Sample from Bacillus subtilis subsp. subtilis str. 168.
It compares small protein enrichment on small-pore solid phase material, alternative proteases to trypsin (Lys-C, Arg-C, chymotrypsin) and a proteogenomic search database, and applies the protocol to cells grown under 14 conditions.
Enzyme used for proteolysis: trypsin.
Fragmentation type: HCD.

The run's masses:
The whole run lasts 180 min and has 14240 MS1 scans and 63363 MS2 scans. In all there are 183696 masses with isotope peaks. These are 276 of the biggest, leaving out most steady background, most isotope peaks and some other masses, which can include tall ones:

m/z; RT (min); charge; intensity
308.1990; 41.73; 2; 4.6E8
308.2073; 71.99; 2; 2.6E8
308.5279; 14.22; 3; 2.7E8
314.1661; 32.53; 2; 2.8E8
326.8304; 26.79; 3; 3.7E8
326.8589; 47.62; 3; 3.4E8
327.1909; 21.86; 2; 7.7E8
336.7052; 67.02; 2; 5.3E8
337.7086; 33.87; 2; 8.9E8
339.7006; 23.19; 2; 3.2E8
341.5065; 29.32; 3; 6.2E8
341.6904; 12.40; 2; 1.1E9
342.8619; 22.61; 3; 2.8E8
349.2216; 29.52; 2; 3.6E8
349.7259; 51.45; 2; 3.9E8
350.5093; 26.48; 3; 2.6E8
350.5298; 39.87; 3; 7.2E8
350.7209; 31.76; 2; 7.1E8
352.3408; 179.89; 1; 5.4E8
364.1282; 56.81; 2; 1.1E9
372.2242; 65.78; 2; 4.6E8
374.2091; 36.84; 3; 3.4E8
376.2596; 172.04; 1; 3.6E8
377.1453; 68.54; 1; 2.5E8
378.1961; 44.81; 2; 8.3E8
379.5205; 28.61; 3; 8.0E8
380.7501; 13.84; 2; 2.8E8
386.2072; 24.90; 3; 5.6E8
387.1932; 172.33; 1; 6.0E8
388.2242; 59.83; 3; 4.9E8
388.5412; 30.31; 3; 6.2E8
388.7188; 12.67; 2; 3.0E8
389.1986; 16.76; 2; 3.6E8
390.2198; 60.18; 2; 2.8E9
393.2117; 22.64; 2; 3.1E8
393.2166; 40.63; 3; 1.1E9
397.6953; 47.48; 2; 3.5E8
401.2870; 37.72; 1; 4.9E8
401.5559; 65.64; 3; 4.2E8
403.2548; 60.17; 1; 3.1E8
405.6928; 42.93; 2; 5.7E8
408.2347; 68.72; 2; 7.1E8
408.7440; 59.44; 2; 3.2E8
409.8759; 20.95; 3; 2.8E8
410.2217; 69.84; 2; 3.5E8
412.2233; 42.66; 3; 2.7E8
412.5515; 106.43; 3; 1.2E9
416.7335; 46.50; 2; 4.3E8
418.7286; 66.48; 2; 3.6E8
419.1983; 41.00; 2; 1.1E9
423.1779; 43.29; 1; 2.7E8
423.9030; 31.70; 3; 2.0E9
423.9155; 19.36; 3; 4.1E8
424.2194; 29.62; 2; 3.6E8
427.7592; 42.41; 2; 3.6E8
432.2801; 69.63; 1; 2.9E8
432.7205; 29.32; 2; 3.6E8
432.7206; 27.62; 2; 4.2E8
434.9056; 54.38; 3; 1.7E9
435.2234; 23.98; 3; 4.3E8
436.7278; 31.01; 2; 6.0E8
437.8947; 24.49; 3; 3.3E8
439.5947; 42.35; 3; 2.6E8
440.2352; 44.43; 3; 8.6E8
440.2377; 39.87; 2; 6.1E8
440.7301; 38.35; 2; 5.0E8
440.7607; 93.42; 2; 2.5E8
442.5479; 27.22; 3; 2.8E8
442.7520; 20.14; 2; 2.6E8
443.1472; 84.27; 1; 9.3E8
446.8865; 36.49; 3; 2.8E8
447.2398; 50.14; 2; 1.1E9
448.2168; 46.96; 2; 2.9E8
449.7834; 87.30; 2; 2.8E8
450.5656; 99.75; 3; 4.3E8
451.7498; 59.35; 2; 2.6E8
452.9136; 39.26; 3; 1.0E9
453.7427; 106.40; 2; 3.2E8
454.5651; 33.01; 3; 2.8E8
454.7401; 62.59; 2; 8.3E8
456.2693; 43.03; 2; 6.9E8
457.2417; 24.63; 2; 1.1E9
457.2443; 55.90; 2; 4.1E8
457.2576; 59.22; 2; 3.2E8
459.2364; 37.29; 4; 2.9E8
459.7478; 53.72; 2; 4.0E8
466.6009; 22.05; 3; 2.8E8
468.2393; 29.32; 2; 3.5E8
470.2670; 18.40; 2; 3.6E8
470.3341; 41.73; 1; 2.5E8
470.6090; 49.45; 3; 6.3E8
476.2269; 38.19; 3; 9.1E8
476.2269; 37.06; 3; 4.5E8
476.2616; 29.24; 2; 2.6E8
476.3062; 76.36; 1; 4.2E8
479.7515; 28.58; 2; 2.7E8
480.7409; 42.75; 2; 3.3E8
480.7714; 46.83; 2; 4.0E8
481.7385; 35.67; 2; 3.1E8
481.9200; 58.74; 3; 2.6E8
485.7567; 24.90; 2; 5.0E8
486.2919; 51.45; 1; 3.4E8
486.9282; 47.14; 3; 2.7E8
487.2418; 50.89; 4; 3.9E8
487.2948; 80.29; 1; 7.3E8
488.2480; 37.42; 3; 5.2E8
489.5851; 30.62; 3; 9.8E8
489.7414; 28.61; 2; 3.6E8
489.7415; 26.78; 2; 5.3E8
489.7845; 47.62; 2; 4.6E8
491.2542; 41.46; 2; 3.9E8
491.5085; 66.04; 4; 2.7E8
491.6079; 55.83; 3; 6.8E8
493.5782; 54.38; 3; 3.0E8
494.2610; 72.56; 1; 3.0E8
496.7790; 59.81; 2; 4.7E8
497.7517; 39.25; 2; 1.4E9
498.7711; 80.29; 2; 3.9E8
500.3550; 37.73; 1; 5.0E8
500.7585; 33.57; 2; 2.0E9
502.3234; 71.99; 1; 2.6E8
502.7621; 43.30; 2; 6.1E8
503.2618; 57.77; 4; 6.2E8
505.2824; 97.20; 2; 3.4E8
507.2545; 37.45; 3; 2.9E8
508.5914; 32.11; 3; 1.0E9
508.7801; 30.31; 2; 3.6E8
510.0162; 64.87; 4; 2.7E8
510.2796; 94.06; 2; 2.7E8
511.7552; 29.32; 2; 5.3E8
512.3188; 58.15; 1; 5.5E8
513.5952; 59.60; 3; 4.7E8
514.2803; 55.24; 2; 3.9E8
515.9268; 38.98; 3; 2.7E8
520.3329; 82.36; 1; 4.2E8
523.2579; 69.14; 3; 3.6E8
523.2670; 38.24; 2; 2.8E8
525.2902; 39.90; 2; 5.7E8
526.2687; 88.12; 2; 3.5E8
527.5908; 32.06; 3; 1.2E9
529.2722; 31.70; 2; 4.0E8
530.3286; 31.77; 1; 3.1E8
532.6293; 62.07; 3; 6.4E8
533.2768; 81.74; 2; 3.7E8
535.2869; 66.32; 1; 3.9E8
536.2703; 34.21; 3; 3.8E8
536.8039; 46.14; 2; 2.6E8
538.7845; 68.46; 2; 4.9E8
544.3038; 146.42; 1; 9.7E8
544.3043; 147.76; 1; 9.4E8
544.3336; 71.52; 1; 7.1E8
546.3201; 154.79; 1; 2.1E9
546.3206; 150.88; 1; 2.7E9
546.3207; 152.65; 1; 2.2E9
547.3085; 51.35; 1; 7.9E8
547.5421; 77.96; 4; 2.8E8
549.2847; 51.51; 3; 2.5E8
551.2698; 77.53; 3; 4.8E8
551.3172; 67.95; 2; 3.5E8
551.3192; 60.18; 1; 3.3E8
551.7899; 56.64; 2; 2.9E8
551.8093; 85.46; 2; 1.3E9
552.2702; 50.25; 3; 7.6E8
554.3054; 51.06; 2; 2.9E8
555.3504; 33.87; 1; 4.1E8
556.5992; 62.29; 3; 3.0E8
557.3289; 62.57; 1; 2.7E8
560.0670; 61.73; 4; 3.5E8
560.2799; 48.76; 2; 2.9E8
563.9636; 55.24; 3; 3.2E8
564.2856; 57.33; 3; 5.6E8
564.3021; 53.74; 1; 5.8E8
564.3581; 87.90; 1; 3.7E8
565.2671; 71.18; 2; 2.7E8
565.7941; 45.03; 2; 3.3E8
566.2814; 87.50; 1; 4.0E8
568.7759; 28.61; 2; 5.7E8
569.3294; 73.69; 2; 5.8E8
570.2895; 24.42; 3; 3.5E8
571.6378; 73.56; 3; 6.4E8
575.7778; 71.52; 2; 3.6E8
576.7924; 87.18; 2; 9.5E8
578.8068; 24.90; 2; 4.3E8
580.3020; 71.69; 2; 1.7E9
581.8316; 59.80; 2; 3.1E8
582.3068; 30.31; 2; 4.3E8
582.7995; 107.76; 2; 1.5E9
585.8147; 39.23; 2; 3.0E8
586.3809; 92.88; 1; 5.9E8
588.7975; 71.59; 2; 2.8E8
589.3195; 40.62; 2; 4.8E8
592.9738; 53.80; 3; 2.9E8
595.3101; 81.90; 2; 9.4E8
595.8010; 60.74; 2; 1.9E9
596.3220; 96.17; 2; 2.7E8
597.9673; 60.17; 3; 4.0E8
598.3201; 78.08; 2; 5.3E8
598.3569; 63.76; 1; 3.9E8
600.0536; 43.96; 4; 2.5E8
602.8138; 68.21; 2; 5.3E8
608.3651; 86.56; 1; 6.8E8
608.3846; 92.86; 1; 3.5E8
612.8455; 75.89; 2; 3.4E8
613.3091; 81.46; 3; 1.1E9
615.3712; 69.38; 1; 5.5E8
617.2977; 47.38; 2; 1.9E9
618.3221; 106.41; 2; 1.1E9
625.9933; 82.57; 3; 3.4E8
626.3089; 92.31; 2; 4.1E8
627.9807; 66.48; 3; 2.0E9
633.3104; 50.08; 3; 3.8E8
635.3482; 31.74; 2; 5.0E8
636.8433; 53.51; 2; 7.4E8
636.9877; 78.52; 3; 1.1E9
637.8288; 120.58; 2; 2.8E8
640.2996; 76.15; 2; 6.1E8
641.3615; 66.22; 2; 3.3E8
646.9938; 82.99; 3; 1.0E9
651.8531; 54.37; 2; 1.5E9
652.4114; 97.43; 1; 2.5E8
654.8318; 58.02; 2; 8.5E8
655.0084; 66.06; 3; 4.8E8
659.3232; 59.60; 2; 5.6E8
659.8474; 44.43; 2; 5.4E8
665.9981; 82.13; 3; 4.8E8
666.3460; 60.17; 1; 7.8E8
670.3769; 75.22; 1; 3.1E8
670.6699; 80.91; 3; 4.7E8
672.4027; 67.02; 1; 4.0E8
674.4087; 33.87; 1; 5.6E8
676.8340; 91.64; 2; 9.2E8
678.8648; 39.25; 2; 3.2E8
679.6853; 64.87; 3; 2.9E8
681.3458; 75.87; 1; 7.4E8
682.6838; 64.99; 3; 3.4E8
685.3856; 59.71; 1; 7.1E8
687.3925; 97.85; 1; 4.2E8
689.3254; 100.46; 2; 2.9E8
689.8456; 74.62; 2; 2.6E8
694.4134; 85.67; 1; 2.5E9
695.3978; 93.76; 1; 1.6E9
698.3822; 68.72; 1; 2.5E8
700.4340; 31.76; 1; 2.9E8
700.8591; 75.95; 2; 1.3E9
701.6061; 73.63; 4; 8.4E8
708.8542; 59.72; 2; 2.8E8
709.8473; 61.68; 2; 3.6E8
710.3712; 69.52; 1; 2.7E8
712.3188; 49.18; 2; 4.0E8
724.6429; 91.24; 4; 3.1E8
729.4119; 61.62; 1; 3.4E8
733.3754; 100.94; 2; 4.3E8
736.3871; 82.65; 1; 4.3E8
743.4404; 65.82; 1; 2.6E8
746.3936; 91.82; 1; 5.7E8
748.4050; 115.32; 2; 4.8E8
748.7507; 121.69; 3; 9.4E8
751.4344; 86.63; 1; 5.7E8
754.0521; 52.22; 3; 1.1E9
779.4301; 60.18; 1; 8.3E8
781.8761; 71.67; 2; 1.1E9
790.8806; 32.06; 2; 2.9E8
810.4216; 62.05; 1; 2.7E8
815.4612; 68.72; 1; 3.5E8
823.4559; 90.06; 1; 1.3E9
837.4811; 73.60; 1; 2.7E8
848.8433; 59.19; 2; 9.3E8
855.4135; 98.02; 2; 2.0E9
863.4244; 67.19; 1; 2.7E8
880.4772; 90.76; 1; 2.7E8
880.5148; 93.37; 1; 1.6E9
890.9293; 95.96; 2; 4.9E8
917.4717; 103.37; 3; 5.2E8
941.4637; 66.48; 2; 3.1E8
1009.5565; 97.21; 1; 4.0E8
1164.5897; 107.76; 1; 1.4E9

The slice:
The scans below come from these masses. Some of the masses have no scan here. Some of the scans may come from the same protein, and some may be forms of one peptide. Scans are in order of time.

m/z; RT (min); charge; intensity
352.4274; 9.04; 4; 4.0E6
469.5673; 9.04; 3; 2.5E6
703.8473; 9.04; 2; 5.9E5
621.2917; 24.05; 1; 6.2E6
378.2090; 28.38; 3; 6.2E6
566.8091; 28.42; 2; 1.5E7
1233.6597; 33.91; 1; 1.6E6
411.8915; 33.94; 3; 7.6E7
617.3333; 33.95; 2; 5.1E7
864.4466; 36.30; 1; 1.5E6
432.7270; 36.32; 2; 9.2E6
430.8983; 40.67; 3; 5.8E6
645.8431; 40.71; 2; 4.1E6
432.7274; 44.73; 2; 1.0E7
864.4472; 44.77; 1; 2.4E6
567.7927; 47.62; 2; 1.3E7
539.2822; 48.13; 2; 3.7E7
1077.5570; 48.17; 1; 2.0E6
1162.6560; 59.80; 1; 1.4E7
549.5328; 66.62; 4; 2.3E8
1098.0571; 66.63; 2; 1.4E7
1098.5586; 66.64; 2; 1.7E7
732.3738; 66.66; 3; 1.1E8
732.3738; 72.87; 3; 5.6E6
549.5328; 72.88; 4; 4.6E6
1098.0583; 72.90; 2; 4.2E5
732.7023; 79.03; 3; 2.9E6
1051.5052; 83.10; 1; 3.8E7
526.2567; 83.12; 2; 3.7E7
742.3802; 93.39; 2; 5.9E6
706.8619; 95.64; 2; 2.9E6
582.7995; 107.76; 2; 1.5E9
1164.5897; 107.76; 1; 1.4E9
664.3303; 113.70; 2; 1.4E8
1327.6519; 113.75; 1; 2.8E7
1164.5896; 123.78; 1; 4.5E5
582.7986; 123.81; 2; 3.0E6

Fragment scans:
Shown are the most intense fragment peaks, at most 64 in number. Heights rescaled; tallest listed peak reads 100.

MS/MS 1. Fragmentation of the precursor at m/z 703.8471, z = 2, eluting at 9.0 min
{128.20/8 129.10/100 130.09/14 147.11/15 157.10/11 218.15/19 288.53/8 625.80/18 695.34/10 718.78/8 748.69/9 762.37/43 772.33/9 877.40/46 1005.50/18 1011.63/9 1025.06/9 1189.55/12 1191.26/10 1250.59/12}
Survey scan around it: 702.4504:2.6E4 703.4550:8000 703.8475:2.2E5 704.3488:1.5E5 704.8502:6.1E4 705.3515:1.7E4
Interpreted peaks: 147.11: y1 +K, 218.15: y2 +A, 762.37: y7, 877.40: y8 +N(deam), 1005.50: y9 +K, 1250.59: y12 +GST, 625.80: y12++, 157.10: b2 +GV, 1189.55: b12, 130.09: y1-NH3, 129.10: a2
Ranking:
1. GVGSTKN(deam)GRDSEAK	high

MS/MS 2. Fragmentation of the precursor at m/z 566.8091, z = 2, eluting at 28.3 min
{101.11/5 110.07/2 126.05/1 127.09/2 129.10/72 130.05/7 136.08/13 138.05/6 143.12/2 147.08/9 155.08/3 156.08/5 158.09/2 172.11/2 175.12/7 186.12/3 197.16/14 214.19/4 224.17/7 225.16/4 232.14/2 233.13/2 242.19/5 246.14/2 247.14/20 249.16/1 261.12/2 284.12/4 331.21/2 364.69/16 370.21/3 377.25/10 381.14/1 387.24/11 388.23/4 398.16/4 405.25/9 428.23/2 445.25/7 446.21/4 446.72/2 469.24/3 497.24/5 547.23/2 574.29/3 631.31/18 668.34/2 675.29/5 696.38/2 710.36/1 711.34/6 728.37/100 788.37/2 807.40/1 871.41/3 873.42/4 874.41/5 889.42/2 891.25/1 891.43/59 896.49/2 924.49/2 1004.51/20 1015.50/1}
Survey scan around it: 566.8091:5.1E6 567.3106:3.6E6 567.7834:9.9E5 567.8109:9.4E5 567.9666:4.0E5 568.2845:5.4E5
Interpreted peaks: 175.12: y1 +R, 232.14: y2 +G, 331.21: y3 +V, 445.25: y4 +N, 574.29: y5 +E, 631.31: y6 +G, 728.37: y7 +P, 364.69: y7++, 891.43: y8 +Y, 1004.51: y9 +I, 242.19: b2 +KI, 405.25: b3 +Y, 158.09: y1-NH3, 428.23: y4-NH3, 710.36: y7-H2O, 711.34: y7-NH3, 873.42: y8-H2O, 874.41: y8-NH3, 224.17: b2-H2O, 225.16: b2-NH3, 387.24: b3-H2O, 388.23: b3-NH3, 101.11: a1, 214.19: a2, 377.25: a3, 127.09: int PG-CO, 155.08: int PG, 233.13: int YP-CO, 261.12: int YP, 284.12: int PGE, 398.16: int PGEN, 497.24: int PGENV, 136.08: imm. Y
Ranking:
1. KIYPGENVGR	very high

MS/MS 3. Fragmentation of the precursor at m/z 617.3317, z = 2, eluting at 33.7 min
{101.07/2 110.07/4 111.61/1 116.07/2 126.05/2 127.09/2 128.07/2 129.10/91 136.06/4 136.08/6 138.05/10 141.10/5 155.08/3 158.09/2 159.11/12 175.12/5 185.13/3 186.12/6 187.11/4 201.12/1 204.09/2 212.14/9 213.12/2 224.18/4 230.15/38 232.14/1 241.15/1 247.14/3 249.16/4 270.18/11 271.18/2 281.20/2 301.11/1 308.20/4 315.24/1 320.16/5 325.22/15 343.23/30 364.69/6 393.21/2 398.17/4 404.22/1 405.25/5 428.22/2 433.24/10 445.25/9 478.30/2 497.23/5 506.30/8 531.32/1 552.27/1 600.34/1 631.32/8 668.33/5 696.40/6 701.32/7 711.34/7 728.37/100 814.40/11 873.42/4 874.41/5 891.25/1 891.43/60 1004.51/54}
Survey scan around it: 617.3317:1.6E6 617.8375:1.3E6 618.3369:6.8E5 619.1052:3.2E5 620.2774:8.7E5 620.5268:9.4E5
Compared with scan 2, this peptide measures about 101.05 Da heavier. Shared peaks include scan 2's y1, y2, y4, y6, y7, y7++, y8 and y9. Moved by the same mass: scan 2's b2 to 343.23 (b3 here), b3 to 506.30 (b4 here).
Interpreted peaks: 175.12: y1 +R, 232.14: y2 +G, 445.25: y4 +NV, 631.32: y6 +GE, 728.37: y7 +P, 364.69: y7++, 891.43: y8 +Y, 1004.51: y9 +I, 230.15: b2 +TK, 343.23: b3 +I, 506.30: b4 +Y, 158.09: y1-NH3, 428.22: y4-NH3, 711.34: y7-NH3, 873.42: y8-H2O, 212.14: b2-H2O, 213.12: b2-NH3, 325.22: b3-H2O, 315.24: a3, 478.30: a4, 127.09: int PG-CO, 155.08: int PG, 301.11: int GEN, 398.17: int PGEN, 405.25: int KIY, 497.23: int PGENV, 136.08: imm. Y, 874.41: y8-H2O isotope
Ranking:
1. TKIYPGENVGR	very high

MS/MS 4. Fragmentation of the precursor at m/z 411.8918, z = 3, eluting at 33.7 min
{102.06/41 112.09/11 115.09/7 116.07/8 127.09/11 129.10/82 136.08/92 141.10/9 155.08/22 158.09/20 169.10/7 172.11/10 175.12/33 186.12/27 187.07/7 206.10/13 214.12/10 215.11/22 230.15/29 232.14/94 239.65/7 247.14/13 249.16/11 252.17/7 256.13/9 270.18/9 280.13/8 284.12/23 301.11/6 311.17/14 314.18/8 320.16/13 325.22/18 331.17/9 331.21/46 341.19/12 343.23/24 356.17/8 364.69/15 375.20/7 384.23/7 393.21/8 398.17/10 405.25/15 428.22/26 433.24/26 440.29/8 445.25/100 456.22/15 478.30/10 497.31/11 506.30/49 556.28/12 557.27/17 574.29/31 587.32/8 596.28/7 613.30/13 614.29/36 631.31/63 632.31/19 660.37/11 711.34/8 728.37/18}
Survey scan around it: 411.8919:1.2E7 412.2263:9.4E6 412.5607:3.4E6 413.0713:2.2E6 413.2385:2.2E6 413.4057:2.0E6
Same neutral mass as scan 3, in a different charge state and at about the same time. The peaks in common include that scan's b3, b4, y1, y2, y4, y6, y7 and y7++.
Interpreted peaks: 175.12: y1 +R, 232.14: y2 +G, 331.21: y3 +V, 445.25: y4 +N, 574.29: y5 +E, 631.31: y6 +G, 728.37: y7 +P, 364.69: y7++, 230.15: b2 +TK, 343.23: b3 +I, 506.30: b4 +Y, 660.37: b6 +PG, 158.09: y1-NH3, 215.11: y2-NH3, 314.18: y3-NH3, 428.22: y4-NH3, 556.28: y5-H2O, 557.27: y5-NH3, 613.30: y6-H2O, 614.29: y6-NH3, 711.34: y7-NH3, 356.17: y7-NH3++, 325.22: b3-H2O, 478.30: a4, 127.09: int PG-CO, 155.08: int PG, 186.12: int NV-CO, 187.07: int GE, 214.12: int NV, 284.12: int PGE, 301.11: int GEN, 398.17: int PGEN, 405.25: int KIY, 102.06: imm. E, 112.09: imm. R-NH3, 136.08: imm. Y
Ranking:
1. TKIYPGENVGR	very high

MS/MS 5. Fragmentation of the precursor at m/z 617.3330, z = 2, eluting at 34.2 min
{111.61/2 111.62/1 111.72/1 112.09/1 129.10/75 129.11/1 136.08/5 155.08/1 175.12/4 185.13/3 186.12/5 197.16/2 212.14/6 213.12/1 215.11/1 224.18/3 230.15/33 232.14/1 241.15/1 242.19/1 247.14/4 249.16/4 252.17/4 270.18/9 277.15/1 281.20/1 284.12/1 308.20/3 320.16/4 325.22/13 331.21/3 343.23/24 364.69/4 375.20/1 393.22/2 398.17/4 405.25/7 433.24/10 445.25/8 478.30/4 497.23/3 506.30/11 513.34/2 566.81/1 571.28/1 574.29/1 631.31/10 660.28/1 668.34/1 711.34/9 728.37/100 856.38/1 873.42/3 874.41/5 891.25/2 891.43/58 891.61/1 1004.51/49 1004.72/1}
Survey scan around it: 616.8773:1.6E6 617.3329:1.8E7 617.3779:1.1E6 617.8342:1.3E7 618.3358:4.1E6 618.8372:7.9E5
The same neutral mass as scan 4, in a different charge state and at about the same time. Recurring here: that scan's y1, y2, y3, y4, y5, y6, y7 and y7++.
Interpreted peaks: 175.12: y1 +R, 232.14: y2 +G, 331.21: y3 +V, 445.25: y4 +N, 574.29: y5 +E, 631.31: y6 +G, 728.37: y7 +P, 364.69: y7++, 891.43: y8 +Y, 1004.51: y9 +I, 566.81: y10++ +K, 230.15: b2 +TK, 343.23: b3 +I, 506.30: b4 +Y, 215.11: y2-NH3, 711.34: y7-NH3, 873.42: y8-H2O, 874.41: y8-NH3, 212.14: b2-H2O, 213.12: b2-NH3, 325.22: b3-H2O, 478.30: a4, 155.08: int PG, 242.19: int KI, 249.16: int IY-CO, 277.15: int IY, 284.12: int PGE, 398.17: int PGEN, 405.25: int KIY, 497.23: int PGENV, 112.09: imm. R-NH3, 136.08: imm. Y
Ranking:
1. TKIYPGENVGR	very high

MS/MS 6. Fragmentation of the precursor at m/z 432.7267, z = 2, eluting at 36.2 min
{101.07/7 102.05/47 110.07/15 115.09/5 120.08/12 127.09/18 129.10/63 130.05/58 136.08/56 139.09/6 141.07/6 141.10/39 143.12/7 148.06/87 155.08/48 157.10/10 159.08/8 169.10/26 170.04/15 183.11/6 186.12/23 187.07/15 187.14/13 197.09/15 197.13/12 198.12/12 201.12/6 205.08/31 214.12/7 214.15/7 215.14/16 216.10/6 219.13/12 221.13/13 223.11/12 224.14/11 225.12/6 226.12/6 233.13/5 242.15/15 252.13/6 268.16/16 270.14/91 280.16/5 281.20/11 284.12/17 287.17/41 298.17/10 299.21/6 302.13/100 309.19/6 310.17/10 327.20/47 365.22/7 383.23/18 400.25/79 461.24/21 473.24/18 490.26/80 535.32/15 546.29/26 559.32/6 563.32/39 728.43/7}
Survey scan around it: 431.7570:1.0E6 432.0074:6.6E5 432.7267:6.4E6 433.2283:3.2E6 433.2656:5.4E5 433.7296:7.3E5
Interpreted peaks: 148.06: y1 +E, 205.08: y2 +G, 302.13: y3 +P, 159.08: b2 +GT, 287.17: b3 +K, 400.25: b4 +I, 563.32: b5 +Y, 130.05: y1-H2O, 187.07: y2-H2O, 284.12: y3-H2O, 141.07: b2-H2O, 270.14: b3-NH3, 383.23: b4-NH3, 546.29: b5-NH3, 535.32: a5, 127.09: int PG-CO, 155.08: int PG, 102.05: imm. E, 136.08: imm. Y
Ranking:
1. GTKIYPGE	very high

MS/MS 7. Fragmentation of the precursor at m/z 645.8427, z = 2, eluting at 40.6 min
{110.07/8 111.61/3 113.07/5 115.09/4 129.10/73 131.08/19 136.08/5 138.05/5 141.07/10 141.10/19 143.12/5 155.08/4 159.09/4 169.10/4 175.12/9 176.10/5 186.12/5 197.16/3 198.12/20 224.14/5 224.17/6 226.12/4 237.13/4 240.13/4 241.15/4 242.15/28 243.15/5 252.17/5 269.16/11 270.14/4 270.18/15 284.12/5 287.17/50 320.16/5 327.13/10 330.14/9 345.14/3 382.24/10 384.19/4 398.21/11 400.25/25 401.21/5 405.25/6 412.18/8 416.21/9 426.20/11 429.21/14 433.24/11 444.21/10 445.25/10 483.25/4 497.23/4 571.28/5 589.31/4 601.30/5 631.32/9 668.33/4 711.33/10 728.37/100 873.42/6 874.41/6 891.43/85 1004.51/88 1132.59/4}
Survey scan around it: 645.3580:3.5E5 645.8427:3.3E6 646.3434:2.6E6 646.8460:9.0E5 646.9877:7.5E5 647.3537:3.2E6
Against scan 4, this peptide measures about 57.02 Da heavier. Shared peaks include that scan's y1, y4, y6 and y7. Shifted by that mass: scan 4's b2 to 287.17 (b3 here), b3 to 400.25 (b4 here).
Interpreted peaks: 175.12: y1 +R, 445.25: y4 +NVG, 631.32: y6 +GE, 728.37: y7 +P, 891.43: y8 +Y, 1004.51: y9 +I, 287.17: b3 +GTK, 400.25: b4 +I, 711.33: y7-NH3, 873.42: y8-H2O, 874.41: y8-NH3, 141.07: b2-H2O, 269.16: b3-H2O, 270.14: b3-NH3, 382.24: b4-H2O, 131.08: a2, 155.08: int PG, 284.12: int PGE, 405.25: int KIY, 497.23: int PGENV, 136.08: imm. Y
Ranking:
1. GTKIYPGENVGR	very high

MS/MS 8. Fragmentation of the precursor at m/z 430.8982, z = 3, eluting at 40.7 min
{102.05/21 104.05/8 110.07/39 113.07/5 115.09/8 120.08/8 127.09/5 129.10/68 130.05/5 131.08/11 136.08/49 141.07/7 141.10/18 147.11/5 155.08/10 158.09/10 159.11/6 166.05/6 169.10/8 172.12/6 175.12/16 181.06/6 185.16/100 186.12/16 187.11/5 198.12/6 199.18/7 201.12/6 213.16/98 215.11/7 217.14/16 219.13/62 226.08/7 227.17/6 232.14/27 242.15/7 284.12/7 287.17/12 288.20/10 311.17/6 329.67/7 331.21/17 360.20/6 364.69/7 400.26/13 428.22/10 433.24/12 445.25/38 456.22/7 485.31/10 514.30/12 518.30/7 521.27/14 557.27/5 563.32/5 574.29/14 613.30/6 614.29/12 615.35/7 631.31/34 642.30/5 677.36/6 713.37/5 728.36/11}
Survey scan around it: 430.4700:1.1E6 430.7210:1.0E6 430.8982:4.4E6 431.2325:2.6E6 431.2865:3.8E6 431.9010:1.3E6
The same neutral mass as scan 7, at another charge and at about the same time. Recurring here: that scan's b3, b4, y1, y4, y6 and y7.
Interpreted peaks: 175.12: y1 +R, 232.14: y2 +G, 331.21: y3 +V, 445.25: y4 +N, 574.29: y5 +E, 631.31: y6 +G, 728.36: y7 +P, 364.69: y7++, 287.17: b3 +GTK, 400.26: b4 +I, 563.32: b5 +Y, 158.09: y1-NH3, 215.11: y2-NH3, 428.22: y4-NH3, 557.27: y5-NH3, 613.30: y6-H2O, 614.29: y6-NH3, 141.07: b2-H2O, 521.27: b10-H2O++, 131.08: a2, 284.12: int PGE, 102.05: imm. E, 136.08: imm. Y
Ranking:
1. GTKIYPGENVGR	very high

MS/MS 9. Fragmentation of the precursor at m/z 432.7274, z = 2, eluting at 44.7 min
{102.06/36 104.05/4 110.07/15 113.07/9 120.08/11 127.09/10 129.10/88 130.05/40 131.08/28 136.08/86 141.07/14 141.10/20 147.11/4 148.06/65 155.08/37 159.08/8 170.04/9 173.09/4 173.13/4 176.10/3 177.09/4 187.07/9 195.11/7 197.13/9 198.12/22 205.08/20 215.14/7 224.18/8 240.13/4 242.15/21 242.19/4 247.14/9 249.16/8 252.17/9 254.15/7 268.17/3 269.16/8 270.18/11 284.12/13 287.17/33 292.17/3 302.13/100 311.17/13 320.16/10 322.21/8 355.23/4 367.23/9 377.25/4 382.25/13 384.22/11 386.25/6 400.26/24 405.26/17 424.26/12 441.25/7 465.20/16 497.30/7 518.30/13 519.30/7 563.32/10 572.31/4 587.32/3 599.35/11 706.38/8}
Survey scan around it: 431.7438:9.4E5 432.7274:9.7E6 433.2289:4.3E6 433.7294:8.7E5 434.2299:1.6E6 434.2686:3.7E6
The same precursor as scan 6, but 9 min later. The peaks in common include that scan's b2, b3, b4, b5, y1, y2 and y3.
Interpreted peaks: 148.06: y1 +E, 205.08: y2 +G, 302.13: y3 +P, 465.20: y4 +Y, 706.38: y6 +KI, 159.08: b2 +GT, 287.17: b3 +K, 400.26: b4 +I, 563.32: b5 +Y, 130.05: y1-H2O, 187.07: y2-H2O, 284.12: y3-H2O, 141.07: b2-H2O, 269.16: b3-H2O, 382.25: b4-H2O, 131.08: a2, 127.09: int PG-CO, 155.08: int PG, 242.19: int KI, 102.06: imm. E, 136.08: imm. Y
Ranking:
1. GTKIYPGE	very high

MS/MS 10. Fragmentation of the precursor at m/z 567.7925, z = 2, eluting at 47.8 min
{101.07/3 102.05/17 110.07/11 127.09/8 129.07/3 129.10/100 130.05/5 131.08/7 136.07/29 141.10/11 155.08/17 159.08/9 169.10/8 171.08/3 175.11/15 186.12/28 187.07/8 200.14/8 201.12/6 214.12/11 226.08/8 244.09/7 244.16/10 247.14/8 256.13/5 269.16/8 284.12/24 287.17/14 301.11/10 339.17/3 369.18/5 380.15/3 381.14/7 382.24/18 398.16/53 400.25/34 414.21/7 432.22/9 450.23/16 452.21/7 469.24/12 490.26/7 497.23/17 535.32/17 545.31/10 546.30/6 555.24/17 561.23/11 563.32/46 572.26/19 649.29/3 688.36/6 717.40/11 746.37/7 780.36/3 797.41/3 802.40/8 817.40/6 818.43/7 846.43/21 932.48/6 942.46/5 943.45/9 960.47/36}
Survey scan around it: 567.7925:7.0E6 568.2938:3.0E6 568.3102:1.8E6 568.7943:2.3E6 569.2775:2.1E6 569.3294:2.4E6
Compared with scan 7, this peptide measures about 156.10 Da lighter. Recurring here: scan 7's b3 and b4. Shifted by that mass: that scan's y7 to 572.26 (y6 here).
Interpreted peaks: 175.11: y2 +VG, 572.26: y6, 159.08: b2 +GT, 287.17: b3 +K, 400.25: b4 +I, 563.32: b5 +Y, 717.40: b7 +PG, 846.43: b8 +E, 960.47: b9 +N, 555.24: y6-NH3, 269.16: b3-H2O, 382.24: b4-H2O, 545.31: b5-H2O, 942.46: b9-H2O, 943.45: b9-NH3, 131.08: a2, 535.32: a5, 932.48: a9, 284.12: int PGE, 301.11: int GEN, 398.16: int PGEN, 102.05: imm. E, 136.07: imm. Y
Ranking:
1. GTKIYPGENVG	very high

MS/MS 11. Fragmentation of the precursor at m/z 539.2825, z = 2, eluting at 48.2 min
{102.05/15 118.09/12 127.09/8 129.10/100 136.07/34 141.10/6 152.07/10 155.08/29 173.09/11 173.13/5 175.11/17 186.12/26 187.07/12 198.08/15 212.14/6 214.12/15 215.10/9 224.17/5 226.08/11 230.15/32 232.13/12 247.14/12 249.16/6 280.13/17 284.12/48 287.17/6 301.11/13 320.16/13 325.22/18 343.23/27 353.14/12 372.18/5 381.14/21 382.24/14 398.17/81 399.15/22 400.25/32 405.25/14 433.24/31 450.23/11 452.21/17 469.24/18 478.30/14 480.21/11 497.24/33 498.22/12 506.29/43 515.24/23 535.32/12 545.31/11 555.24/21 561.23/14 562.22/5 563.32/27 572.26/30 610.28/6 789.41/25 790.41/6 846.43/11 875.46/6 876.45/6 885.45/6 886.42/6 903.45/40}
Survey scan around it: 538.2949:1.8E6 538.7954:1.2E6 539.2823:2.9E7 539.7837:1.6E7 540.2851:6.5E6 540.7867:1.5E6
Relative to scan 10, this peptide measures about 57.02 Da lighter. Shared peaks include that scan's b3, b4, b5 and b8. Shifted by that mass: scan 10's y2 to 118.09 (y1 here), y6 to 515.24 (y5 here).
Interpreted peaks: 118.09: y1 +V, 232.13: y2 +N, 515.24: y5 +PGE, 287.17: b3 +GTK, 400.25: b4 +I, 563.32: b5 +Y, 846.43: b8 +PGE, 214.12: y2-H2O, 215.10: y2-NH3, 497.24: y5-H2O, 498.22: y5-NH3, 382.24: b4-H2O, 545.31: b5-H2O, 535.32: a5, 102.05: imm. E, 136.07: imm. Y
Ranking:
1. GTKIYPGENV	very high

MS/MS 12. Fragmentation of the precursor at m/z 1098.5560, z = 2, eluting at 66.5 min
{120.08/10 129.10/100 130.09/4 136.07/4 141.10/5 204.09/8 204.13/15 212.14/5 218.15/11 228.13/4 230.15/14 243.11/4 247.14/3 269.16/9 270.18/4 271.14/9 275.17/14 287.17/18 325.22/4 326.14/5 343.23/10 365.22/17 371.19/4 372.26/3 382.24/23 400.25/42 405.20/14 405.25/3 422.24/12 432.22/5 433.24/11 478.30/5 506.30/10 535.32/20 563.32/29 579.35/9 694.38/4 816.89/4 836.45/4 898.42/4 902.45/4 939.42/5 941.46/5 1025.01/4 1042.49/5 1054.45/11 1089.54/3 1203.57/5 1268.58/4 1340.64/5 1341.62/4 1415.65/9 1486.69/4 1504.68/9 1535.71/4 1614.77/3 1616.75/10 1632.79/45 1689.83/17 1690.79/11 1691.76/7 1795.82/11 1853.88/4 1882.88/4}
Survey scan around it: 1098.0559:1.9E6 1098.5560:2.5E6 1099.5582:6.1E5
Interpreted peaks: 218.15: y2 +AK, 365.22: y3 +F, 478.30: y4 +L, 579.35: y5 +T, 694.38: y6 +D, 1632.79: y16, 816.89: y16++, 287.17: b3 +GTK, 400.25: b4 +I, 563.32: b5 +Y, 1616.75: b16, 1025.01: b20++, 129.10: y1-H2O, 130.09: y1-NH3, 1614.77: y16-H2O, 269.16: b3-H2O, 382.24: b4-H2O, 372.26: a4, 535.32: a5, 1089.54: prec-NH3++, 271.14: int NVG, 325.22: int TKI-H2O, 343.23: int TKI, 405.25: int KIY, 433.24: int TLFA, 506.30: int TKIY, 120.08: imm. F, 136.07: imm. Y
Ranking:
1. GTKIYPGENVGRGGDDTLFAK via the M+1 peak	high

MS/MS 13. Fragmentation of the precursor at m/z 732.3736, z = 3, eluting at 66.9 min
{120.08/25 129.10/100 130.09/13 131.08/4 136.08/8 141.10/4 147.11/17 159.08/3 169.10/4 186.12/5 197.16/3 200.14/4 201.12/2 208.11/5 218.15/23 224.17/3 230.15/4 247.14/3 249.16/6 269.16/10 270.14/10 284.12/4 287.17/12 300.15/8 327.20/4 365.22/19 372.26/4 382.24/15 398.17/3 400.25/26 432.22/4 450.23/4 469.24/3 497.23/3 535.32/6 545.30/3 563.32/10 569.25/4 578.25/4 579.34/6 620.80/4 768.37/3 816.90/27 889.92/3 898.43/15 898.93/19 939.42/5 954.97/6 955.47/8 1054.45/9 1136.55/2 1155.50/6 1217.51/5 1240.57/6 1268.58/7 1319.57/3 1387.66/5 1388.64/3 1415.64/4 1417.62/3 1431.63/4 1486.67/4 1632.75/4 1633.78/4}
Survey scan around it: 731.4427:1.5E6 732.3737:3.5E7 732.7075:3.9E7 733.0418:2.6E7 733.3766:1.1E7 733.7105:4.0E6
Against scan 8, the neutral mass is about 904.43 Da heavier. The peaks in common include scan 8's b3, b4 and b5. Shifted by that mass, divided by the ion's charge: that scan's y2 to 1136.55 (y11 here), y7++ to 816.90 (y16++ here).
Interpreted peaks: 147.11: y1 +K, 218.15: y2 +A, 365.22: y3 +F, 579.34: y5 +TL, 1136.55: y11, 768.37: y15++, 816.90: y16++ +P, 898.43: y17++ +Y, 954.97: y18++ +I, 159.08: b2 +GT, 287.17: b3 +K, 400.25: b4 +I, 563.32: b5 +Y, 129.10: y1-H2O, 130.09: y1-NH3, 200.14: y2-H2O, 201.12: y2-NH3, 889.92: y17-NH3++, 269.16: b3-H2O, 270.14: b3-NH3, 382.24: b4-H2O, 545.30: b5-H2O, 131.08: a2, 372.26: a4, 535.32: a5, 230.15: int TK, 284.12: int PGE, 398.17: int PGEN, 497.23: int PGENV, 120.08: imm. F, 136.08: imm. Y, 898.93: y17++ isotope, 955.47: y18++ isotope
Ranking:
1. GTKIYPGENVGRGGDDTLFAK	very high

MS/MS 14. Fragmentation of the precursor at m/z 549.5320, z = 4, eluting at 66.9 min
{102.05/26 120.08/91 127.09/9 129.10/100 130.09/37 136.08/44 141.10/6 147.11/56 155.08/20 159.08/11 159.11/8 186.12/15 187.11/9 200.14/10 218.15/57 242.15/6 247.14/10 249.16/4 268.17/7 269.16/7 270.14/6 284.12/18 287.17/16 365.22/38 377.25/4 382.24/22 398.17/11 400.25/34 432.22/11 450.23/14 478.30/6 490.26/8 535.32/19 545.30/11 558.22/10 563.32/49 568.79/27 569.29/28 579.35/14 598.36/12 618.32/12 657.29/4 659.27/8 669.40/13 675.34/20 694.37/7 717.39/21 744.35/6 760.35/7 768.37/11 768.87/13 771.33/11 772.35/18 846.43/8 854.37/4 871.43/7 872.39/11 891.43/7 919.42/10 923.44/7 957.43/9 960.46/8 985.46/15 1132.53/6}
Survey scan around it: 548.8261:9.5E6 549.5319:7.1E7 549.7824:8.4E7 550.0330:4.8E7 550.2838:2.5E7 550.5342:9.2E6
The same neutral mass as scan 13, at another charge and at about the same time. Recurring here: that scan's b3, b4, b5, y1, y2, y3, y5 and y15++.
Interpreted peaks: 147.11: y1 +K, 218.15: y2 +A, 365.22: y3 +F, 478.30: y4 +L, 579.35: y5 +T, 694.37: y6 +D, 923.44: y9 +GGD, 568.79: y11++ +GR, 618.32: y12++ +V, 675.34: y13++ +N, 768.37: y15++ +GE, 159.08: b2 +GT, 287.17: b3 +K, 400.25: b4 +I, 563.32: b5 +Y, 717.39: b7 +PG, 846.43: b8 +E, 960.46: b9 +N, 129.10: y1-H2O, 130.09: y1-NH3, 200.14: y2-H2O, 269.16: b3-H2O, 270.14: b3-NH3, 382.24: b4-H2O, 545.30: b5-H2O, 535.32: a5, 127.09: int PG-CO, 155.08: int PG, 284.12: int PGE, 398.17: int PGEN, 102.05: imm. E, 120.08: imm. F, 136.08: imm. Y, 569.29: y11++ isotope, 768.87: y15++ isotope
Ranking:
1. GTKIYPGENVGRGGDDTLFAK	very high

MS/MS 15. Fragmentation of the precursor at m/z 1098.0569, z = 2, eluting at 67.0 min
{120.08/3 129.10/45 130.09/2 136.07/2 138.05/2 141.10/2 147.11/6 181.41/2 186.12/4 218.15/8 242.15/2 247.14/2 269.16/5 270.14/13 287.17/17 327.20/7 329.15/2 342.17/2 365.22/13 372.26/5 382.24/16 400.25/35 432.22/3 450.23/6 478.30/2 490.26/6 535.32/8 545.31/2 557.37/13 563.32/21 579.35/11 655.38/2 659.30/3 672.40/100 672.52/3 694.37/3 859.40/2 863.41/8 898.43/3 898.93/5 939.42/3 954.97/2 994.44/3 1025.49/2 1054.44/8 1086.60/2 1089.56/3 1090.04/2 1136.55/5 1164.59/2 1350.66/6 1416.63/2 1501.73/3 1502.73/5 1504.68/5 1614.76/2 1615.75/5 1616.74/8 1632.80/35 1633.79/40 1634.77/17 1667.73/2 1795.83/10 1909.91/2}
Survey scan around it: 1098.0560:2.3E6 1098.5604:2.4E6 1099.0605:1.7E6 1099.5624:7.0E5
Same neutral mass as scan 13, at another charge and at about the same time. Recurring here: that scan's b4, b5, y1, y2, y3, y5, y17++ and y18++.
Interpreted peaks: 147.11: y1 +K, 218.15: y2 +A, 365.22: y3 +F, 478.30: y4 +L, 579.35: y5 +T, 694.37: y6 +D, 1632.80: y16, 1795.83: y17 +Y, 898.43: y17++, 954.97: y18++ +I, 287.17: b3 +GTK, 400.25: b4 +I, 563.32: b5 +Y, 1501.73: b15, 859.40: b17++ +DT, 129.10: y1-H2O, 130.09: y1-NH3, 1615.75: y16-NH3, 269.16: b3-H2O, 270.14: b3-NH3, 382.24: b4-H2O, 545.31: b5-H2O, 372.26: a4, 535.32: a5, 120.08: imm. F, 136.07: imm. Y, 898.93: y17++ isotope, 1502.73: b15 isotope, 1616.74: y16-NH3 isotope, 1633.79: y16 isotope
Ranking:
1. GTKIYPGENVGRGGDDTLFAK	very high

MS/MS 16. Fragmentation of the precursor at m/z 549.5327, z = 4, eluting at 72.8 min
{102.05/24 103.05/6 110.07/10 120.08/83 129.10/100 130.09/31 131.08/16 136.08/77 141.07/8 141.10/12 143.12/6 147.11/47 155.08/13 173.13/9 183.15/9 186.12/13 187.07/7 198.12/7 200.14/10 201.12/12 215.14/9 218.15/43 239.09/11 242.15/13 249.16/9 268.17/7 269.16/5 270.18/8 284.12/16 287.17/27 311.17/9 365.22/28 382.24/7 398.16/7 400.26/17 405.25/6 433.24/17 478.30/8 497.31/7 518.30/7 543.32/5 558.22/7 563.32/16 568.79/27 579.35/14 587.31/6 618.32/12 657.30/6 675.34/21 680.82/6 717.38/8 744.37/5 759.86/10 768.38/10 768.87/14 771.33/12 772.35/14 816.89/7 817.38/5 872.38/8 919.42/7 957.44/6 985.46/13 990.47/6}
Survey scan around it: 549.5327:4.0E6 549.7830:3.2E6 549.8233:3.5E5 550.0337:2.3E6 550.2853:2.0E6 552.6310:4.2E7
The same neutral mass as scan 15, in a different charge state, but 6 min later. Shared peaks include that scan's b3, b4, b5, y1, y2, y3, y4 and y5.
Interpreted peaks: 147.11: y1 +K, 218.15: y2 +A, 365.22: y3 +F, 478.30: y4 +L, 579.35: y5 +T, 568.79: y11++, 618.32: y12++ +V, 675.34: y13++ +N, 768.38: y15++ +GE, 816.89: y16++ +P, 287.17: b3 +GTK, 400.26: b4 +I, 563.32: b5 +Y, 717.38: b7 +PG, 129.10: y1-H2O, 130.09: y1-NH3, 200.14: y2-H2O, 201.12: y2-NH3, 759.86: y15-NH3++, 141.07: b2-H2O, 269.16: b3-H2O, 382.24: b4-H2O, 131.08: a2, 155.08: int PG, 187.07: int GE, 215.14: int TL, 284.12: int PGE, 405.25: int KIY, 433.24: int TLFA, 102.05: imm. E, 120.08: imm. F, 136.08: imm. Y, 768.87: y15++ isotope
Ranking:
1. GTKIYPGENVGRGGDDTLFAK	very high

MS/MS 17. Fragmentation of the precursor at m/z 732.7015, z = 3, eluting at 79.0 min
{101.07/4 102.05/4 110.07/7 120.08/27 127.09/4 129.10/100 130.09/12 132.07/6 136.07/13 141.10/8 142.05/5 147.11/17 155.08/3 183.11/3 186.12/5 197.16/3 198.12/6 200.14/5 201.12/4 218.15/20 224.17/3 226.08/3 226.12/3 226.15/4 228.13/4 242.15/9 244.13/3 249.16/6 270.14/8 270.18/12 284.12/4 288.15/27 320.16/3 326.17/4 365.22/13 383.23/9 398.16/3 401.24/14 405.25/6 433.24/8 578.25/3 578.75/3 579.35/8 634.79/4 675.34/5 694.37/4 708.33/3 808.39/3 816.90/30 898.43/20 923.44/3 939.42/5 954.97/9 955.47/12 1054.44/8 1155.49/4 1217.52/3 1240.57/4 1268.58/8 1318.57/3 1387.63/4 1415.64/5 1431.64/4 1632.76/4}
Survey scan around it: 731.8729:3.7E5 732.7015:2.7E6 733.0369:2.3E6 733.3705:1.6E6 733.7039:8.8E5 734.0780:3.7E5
Interpreted peaks: -
Ranking: no peptide assigned

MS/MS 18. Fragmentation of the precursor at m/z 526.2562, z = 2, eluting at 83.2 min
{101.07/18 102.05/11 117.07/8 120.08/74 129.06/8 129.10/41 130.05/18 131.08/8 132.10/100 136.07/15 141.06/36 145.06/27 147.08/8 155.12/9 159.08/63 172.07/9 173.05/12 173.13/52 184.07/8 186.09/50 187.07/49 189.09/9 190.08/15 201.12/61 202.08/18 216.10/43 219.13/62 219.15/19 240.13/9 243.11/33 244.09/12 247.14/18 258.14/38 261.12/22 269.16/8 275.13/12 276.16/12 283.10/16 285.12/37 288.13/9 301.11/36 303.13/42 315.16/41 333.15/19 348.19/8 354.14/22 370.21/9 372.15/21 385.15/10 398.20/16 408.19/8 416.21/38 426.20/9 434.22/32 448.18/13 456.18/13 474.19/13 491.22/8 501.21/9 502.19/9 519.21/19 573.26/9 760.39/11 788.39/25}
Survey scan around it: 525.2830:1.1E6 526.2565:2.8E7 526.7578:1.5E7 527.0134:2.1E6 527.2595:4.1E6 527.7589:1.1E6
Interpreted peaks: 132.10: y1 +I, 219.13: y2 +S, 276.16: y3 +G, 434.22: y5 +TG, 187.07: b2 +AD, 244.09: b3 +G, 372.15: b4 +Q, 519.21: b5 +F, 201.12: y2-H2O, 258.14: y3-H2O, 315.16: y4-H2O, 416.21: y5-H2O, 354.14: b4-H2O, 501.21: b5-H2O, 502.19: b5-NH3, 159.08: a2, 216.10: a3, 491.22: a5, 117.07: int GS-CO, 145.06: int GS, 173.05: int DG, 184.07: int GGS-H2O, 186.09: int GQ, 202.08: int GGS, 219.15: int FV-CO, 247.14: int FV, 301.11: int DGQ, 303.13: int TGGS, 333.15: int GQF, 348.19: int FVT, 448.18: int DGQF, 101.07: imm. Q, 120.08: imm. F
Ranking:
1. ADGQFVTGGSI	very high

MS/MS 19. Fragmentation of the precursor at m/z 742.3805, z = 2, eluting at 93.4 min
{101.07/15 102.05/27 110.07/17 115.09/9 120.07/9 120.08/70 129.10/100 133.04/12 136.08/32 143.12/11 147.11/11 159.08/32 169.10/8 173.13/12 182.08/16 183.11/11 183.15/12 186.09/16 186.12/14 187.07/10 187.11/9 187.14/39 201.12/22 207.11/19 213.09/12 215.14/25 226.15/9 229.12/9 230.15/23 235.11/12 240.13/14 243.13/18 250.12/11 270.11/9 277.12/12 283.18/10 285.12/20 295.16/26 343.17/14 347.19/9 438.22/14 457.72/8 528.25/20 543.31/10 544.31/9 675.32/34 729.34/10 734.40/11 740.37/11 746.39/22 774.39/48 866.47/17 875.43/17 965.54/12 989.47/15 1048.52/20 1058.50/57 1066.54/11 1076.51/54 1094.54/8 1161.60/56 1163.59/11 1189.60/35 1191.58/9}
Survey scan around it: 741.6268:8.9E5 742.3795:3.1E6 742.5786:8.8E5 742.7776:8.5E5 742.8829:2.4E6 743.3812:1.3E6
Interpreted peaks: 182.08: y1 +Y, 295.16: y2 +L, 343.17: b3 +RAD, 528.25: b5 +GQ, 675.32: b6 +F, 774.39: b7 +V, 875.43: b8 +T, 438.22: b8++, 989.47: b10 +GG, 1076.51: b11 +S, 1189.60: b12 +I, 1066.54: y10-H2O, 457.72: b9-H2O++, 1058.50: b11-H2O, 746.39: a7, 1048.52: a11, 1161.60: a12, 101.07: imm. Q, 120.08: imm. F, 136.08: imm. Y
Ranking:
1. RADGQFVTGGSILY	very high

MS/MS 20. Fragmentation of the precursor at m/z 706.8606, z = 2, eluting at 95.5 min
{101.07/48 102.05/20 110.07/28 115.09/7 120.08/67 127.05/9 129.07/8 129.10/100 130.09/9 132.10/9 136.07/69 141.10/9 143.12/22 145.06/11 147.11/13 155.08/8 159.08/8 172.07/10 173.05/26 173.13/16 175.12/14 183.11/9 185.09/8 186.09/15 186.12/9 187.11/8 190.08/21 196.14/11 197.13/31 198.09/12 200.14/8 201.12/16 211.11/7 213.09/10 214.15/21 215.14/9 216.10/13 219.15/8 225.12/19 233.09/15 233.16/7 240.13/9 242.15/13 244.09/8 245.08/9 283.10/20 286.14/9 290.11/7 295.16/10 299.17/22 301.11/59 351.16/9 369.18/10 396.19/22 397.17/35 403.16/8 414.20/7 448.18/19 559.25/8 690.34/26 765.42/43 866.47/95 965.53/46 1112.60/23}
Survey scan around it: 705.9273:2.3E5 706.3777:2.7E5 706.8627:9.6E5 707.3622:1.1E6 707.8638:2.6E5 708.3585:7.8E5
Interpreted peaks: 175.12: y1 +R, 765.42: y7, 866.47: y8 +T, 965.53: y9 +V, 1112.60: y10 +F, 173.05: b2 +DG, 301.11: b3 +Q, 448.18: b4 +F, 283.10: b3-H2O, 145.06: a2, 198.09: int TGG-H2O, 216.10: int TGG, 101.07: imm. Q, 120.08: imm. F, 136.07: imm. Y
Ranking:
1. DGQFVTGGSILYR	very high

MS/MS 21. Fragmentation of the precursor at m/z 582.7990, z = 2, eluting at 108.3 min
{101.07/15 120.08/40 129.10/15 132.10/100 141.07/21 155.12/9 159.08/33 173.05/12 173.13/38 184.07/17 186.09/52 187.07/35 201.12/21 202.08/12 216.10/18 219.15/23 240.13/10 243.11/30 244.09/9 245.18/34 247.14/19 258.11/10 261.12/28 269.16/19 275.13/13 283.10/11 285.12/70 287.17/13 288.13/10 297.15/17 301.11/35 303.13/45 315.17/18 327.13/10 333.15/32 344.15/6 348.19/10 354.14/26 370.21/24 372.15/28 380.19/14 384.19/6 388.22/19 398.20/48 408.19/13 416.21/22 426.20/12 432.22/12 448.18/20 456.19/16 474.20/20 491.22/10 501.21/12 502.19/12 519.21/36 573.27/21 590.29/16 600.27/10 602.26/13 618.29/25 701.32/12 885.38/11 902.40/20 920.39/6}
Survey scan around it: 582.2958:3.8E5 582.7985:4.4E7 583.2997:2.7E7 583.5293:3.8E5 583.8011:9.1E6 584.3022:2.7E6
Against scan 18, this peptide measures about 113.09 Da heavier. Recurring here: that scan's b2, b3, b4, b5 and y1.
Interpreted peaks: 132.10: y1 +L, 245.18: y2 +I, 187.07: b2 +AD, 244.09: b3 +G, 372.15: b4 +Q, 519.21: b5 +F, 618.29: b6 +V, 354.14: b4-H2O, 501.21: b5-H2O, 502.19: b5-NH3, 600.27: b6-H2O, 701.32: b7-H2O, 902.40: b10-H2O, 159.08: a2, 216.10: a3, 344.15: a4, 491.22: a5, 590.29: a6, 184.07: int GGS-H2O, 202.08: int GGS, 301.11: int DGQ, 303.13: int TGGS, 315.17: int VTGG, 333.15: int GQF, 348.19: int FVT, 432.22: int GQFV, 448.18: int DGQF, 101.07: imm. Q, 120.08: imm. F
Ranking:
1. ADGQFVTGGSIL	very high

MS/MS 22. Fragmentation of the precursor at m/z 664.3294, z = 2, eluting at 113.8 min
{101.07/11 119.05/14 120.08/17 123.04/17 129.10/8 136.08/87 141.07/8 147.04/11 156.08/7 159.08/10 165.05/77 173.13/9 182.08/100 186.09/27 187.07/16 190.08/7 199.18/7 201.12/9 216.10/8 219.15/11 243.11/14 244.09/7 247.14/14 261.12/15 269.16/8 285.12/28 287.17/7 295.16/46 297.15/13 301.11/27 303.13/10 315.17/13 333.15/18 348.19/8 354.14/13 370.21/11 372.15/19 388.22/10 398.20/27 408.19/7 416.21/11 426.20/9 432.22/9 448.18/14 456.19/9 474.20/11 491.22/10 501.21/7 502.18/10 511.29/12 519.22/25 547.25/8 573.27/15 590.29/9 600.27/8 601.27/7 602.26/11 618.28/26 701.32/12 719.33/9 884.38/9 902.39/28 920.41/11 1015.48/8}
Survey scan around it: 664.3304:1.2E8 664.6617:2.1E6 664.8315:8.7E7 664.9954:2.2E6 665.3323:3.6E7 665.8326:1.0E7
Compared with scan 19, the neutral mass is about 156.10 Da lighter. The peaks in common include that scan's y1 and y2. Moved by the same mass: that scan's b3 to 187.07 (b2 here), b5 to 372.15 (b4 here), b6 to 519.22 (b5 here), b7 to 618.28 (b6 here), b8 to 719.33 (b7 here).
Interpreted peaks: 182.08: y1 +Y, 295.16: y2 +L, 187.07: b2 +AD, 244.09: b3 +G, 372.15: b4 +Q, 519.22: b5 +F, 618.28: b6 +V, 719.33: b7 +T, 920.41: b10 +GGS, 354.14: b4-H2O, 501.21: b5-H2O, 600.27: b6-H2O, 701.32: b7-H2O, 902.39: b10-H2O, 1015.48: b11-H2O, 159.08: a2, 216.10: a3, 491.22: a5, 590.29: a6, 173.13: int VT-CO, 186.09: int GQ, 201.12: int VT, 219.15: int FV-CO, 247.14: int FV, 301.11: int DGQ, 303.13: int TGGS, 315.17: int VTGG, 333.15: int GQF, 348.19: int FVT, 432.22: int GQFV, 448.18: int DGQF, 101.07: imm. Q, 120.08: imm. F, 136.08: imm. Y
Ranking:
1. ADGQFVTGGSILY	very high

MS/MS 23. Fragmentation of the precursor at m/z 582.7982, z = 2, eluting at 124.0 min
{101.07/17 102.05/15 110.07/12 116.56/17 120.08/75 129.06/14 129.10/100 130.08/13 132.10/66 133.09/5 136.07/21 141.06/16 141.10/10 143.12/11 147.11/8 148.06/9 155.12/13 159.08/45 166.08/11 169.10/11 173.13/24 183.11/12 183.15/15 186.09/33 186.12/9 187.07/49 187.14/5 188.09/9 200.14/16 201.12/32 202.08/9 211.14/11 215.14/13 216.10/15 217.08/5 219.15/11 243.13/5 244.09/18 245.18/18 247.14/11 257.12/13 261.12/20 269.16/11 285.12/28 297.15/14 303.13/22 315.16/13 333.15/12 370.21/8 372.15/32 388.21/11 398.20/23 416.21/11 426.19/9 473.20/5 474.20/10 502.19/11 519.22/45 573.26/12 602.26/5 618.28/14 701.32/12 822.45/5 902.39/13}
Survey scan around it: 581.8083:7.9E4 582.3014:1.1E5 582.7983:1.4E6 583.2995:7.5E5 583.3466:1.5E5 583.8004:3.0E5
Same precursor as scan 21, but 16 min later. Recurring here: scan 21's b2, b3, b4, b5, b6, y1 and y2.
Interpreted peaks: 132.10: y1 +L, 245.18: y2 +I, 187.07: b2 +AD, 244.09: b3 +G, 372.15: b4 +Q, 519.22: b5 +F, 618.28: b6 +V, 502.19: b5-NH3, 701.32: b7-H2O, 902.39: b10-H2O, 159.08: a2, 216.10: a3, 202.08: int GGS, 303.13: int TGGS, 315.16: int VTGG, 333.15: int GQF, 101.07: imm. Q, 120.08: imm. F
Ranking:
1. ADGQFVTGGSIL	very high

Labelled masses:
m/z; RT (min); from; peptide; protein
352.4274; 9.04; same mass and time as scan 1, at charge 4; GVGSTKN(deam)GRDSEAK; rpmA
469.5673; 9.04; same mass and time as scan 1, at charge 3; GVGSTKN(deam)GRDSEAK; rpmA
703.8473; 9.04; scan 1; GVGSTKN(deam)GRDSEAK; rpmA
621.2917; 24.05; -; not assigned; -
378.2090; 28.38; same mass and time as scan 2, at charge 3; KIYPGENVGR; rpmA
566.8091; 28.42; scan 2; KIYPGENVGR; rpmA
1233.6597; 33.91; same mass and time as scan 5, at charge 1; TKIYPGENVGR; rpmA
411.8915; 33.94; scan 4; TKIYPGENVGR; rpmA
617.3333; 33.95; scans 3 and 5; TKIYPGENVGR; rpmA
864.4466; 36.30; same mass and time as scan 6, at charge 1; GTKIYPGE; rpmA
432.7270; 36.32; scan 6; GTKIYPGE; rpmA
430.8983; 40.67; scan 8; GTKIYPGENVGR; rpmA
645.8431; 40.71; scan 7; GTKIYPGENVGR; rpmA
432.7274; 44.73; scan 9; GTKIYPGE; rpmA
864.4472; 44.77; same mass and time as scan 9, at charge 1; GTKIYPGE; rpmA
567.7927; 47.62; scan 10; GTKIYPGENVG; rpmA
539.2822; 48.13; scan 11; GTKIYPGENV; rpmA
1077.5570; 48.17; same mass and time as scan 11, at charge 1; GTKIYPGENV; rpmA
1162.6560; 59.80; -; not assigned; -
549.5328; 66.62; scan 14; GTKIYPGENVGRGGDDTLFAK; rpmA
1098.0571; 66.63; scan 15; GTKIYPGENVGRGGDDTLFAK; rpmA
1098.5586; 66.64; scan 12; GTKIYPGENVGRGGDDTLFAK via the M+1 peak; rpmA
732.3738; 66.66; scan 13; GTKIYPGENVGRGGDDTLFAK; rpmA
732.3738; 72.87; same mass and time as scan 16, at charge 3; GTKIYPGENVGRGGDDTLFAK; rpmA
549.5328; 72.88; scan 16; GTKIYPGENVGRGGDDTLFAK; rpmA
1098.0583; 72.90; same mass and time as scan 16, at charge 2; GTKIYPGENVGRGGDDTLFAK; rpmA
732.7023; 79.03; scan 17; not assigned; -
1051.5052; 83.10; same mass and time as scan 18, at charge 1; ADGQFVTGGSI; rpmA
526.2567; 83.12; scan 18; ADGQFVTGGSI; rpmA
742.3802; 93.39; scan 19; RADGQFVTGGSILY; rpmA
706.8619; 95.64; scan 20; DGQFVTGGSILYR; rpmA
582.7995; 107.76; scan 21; ADGQFVTGGSIL; rpmA
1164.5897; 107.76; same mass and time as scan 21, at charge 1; ADGQFVTGGSIL; rpmA
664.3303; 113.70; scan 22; ADGQFVTGGSILY; rpmA
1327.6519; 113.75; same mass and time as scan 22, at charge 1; ADGQFVTGGSILY; rpmA
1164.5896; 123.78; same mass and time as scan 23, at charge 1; ADGQFVTGGSIL; rpmA
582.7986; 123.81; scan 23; ADGQFVTGGSIL; rpmA

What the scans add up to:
- Scans 1, 2, 3, 4, 5, 6, 7, 8, 9, 10, 11, 12, 13, 14, 15, 16, 18, 19, 20, 21, 22 and 23: 13 peptides of Large ribosomal subunit protein bL27 (rpmA, P05657). These scans cover residues 14-27, 33-47 and 50-70 of its 94 residues.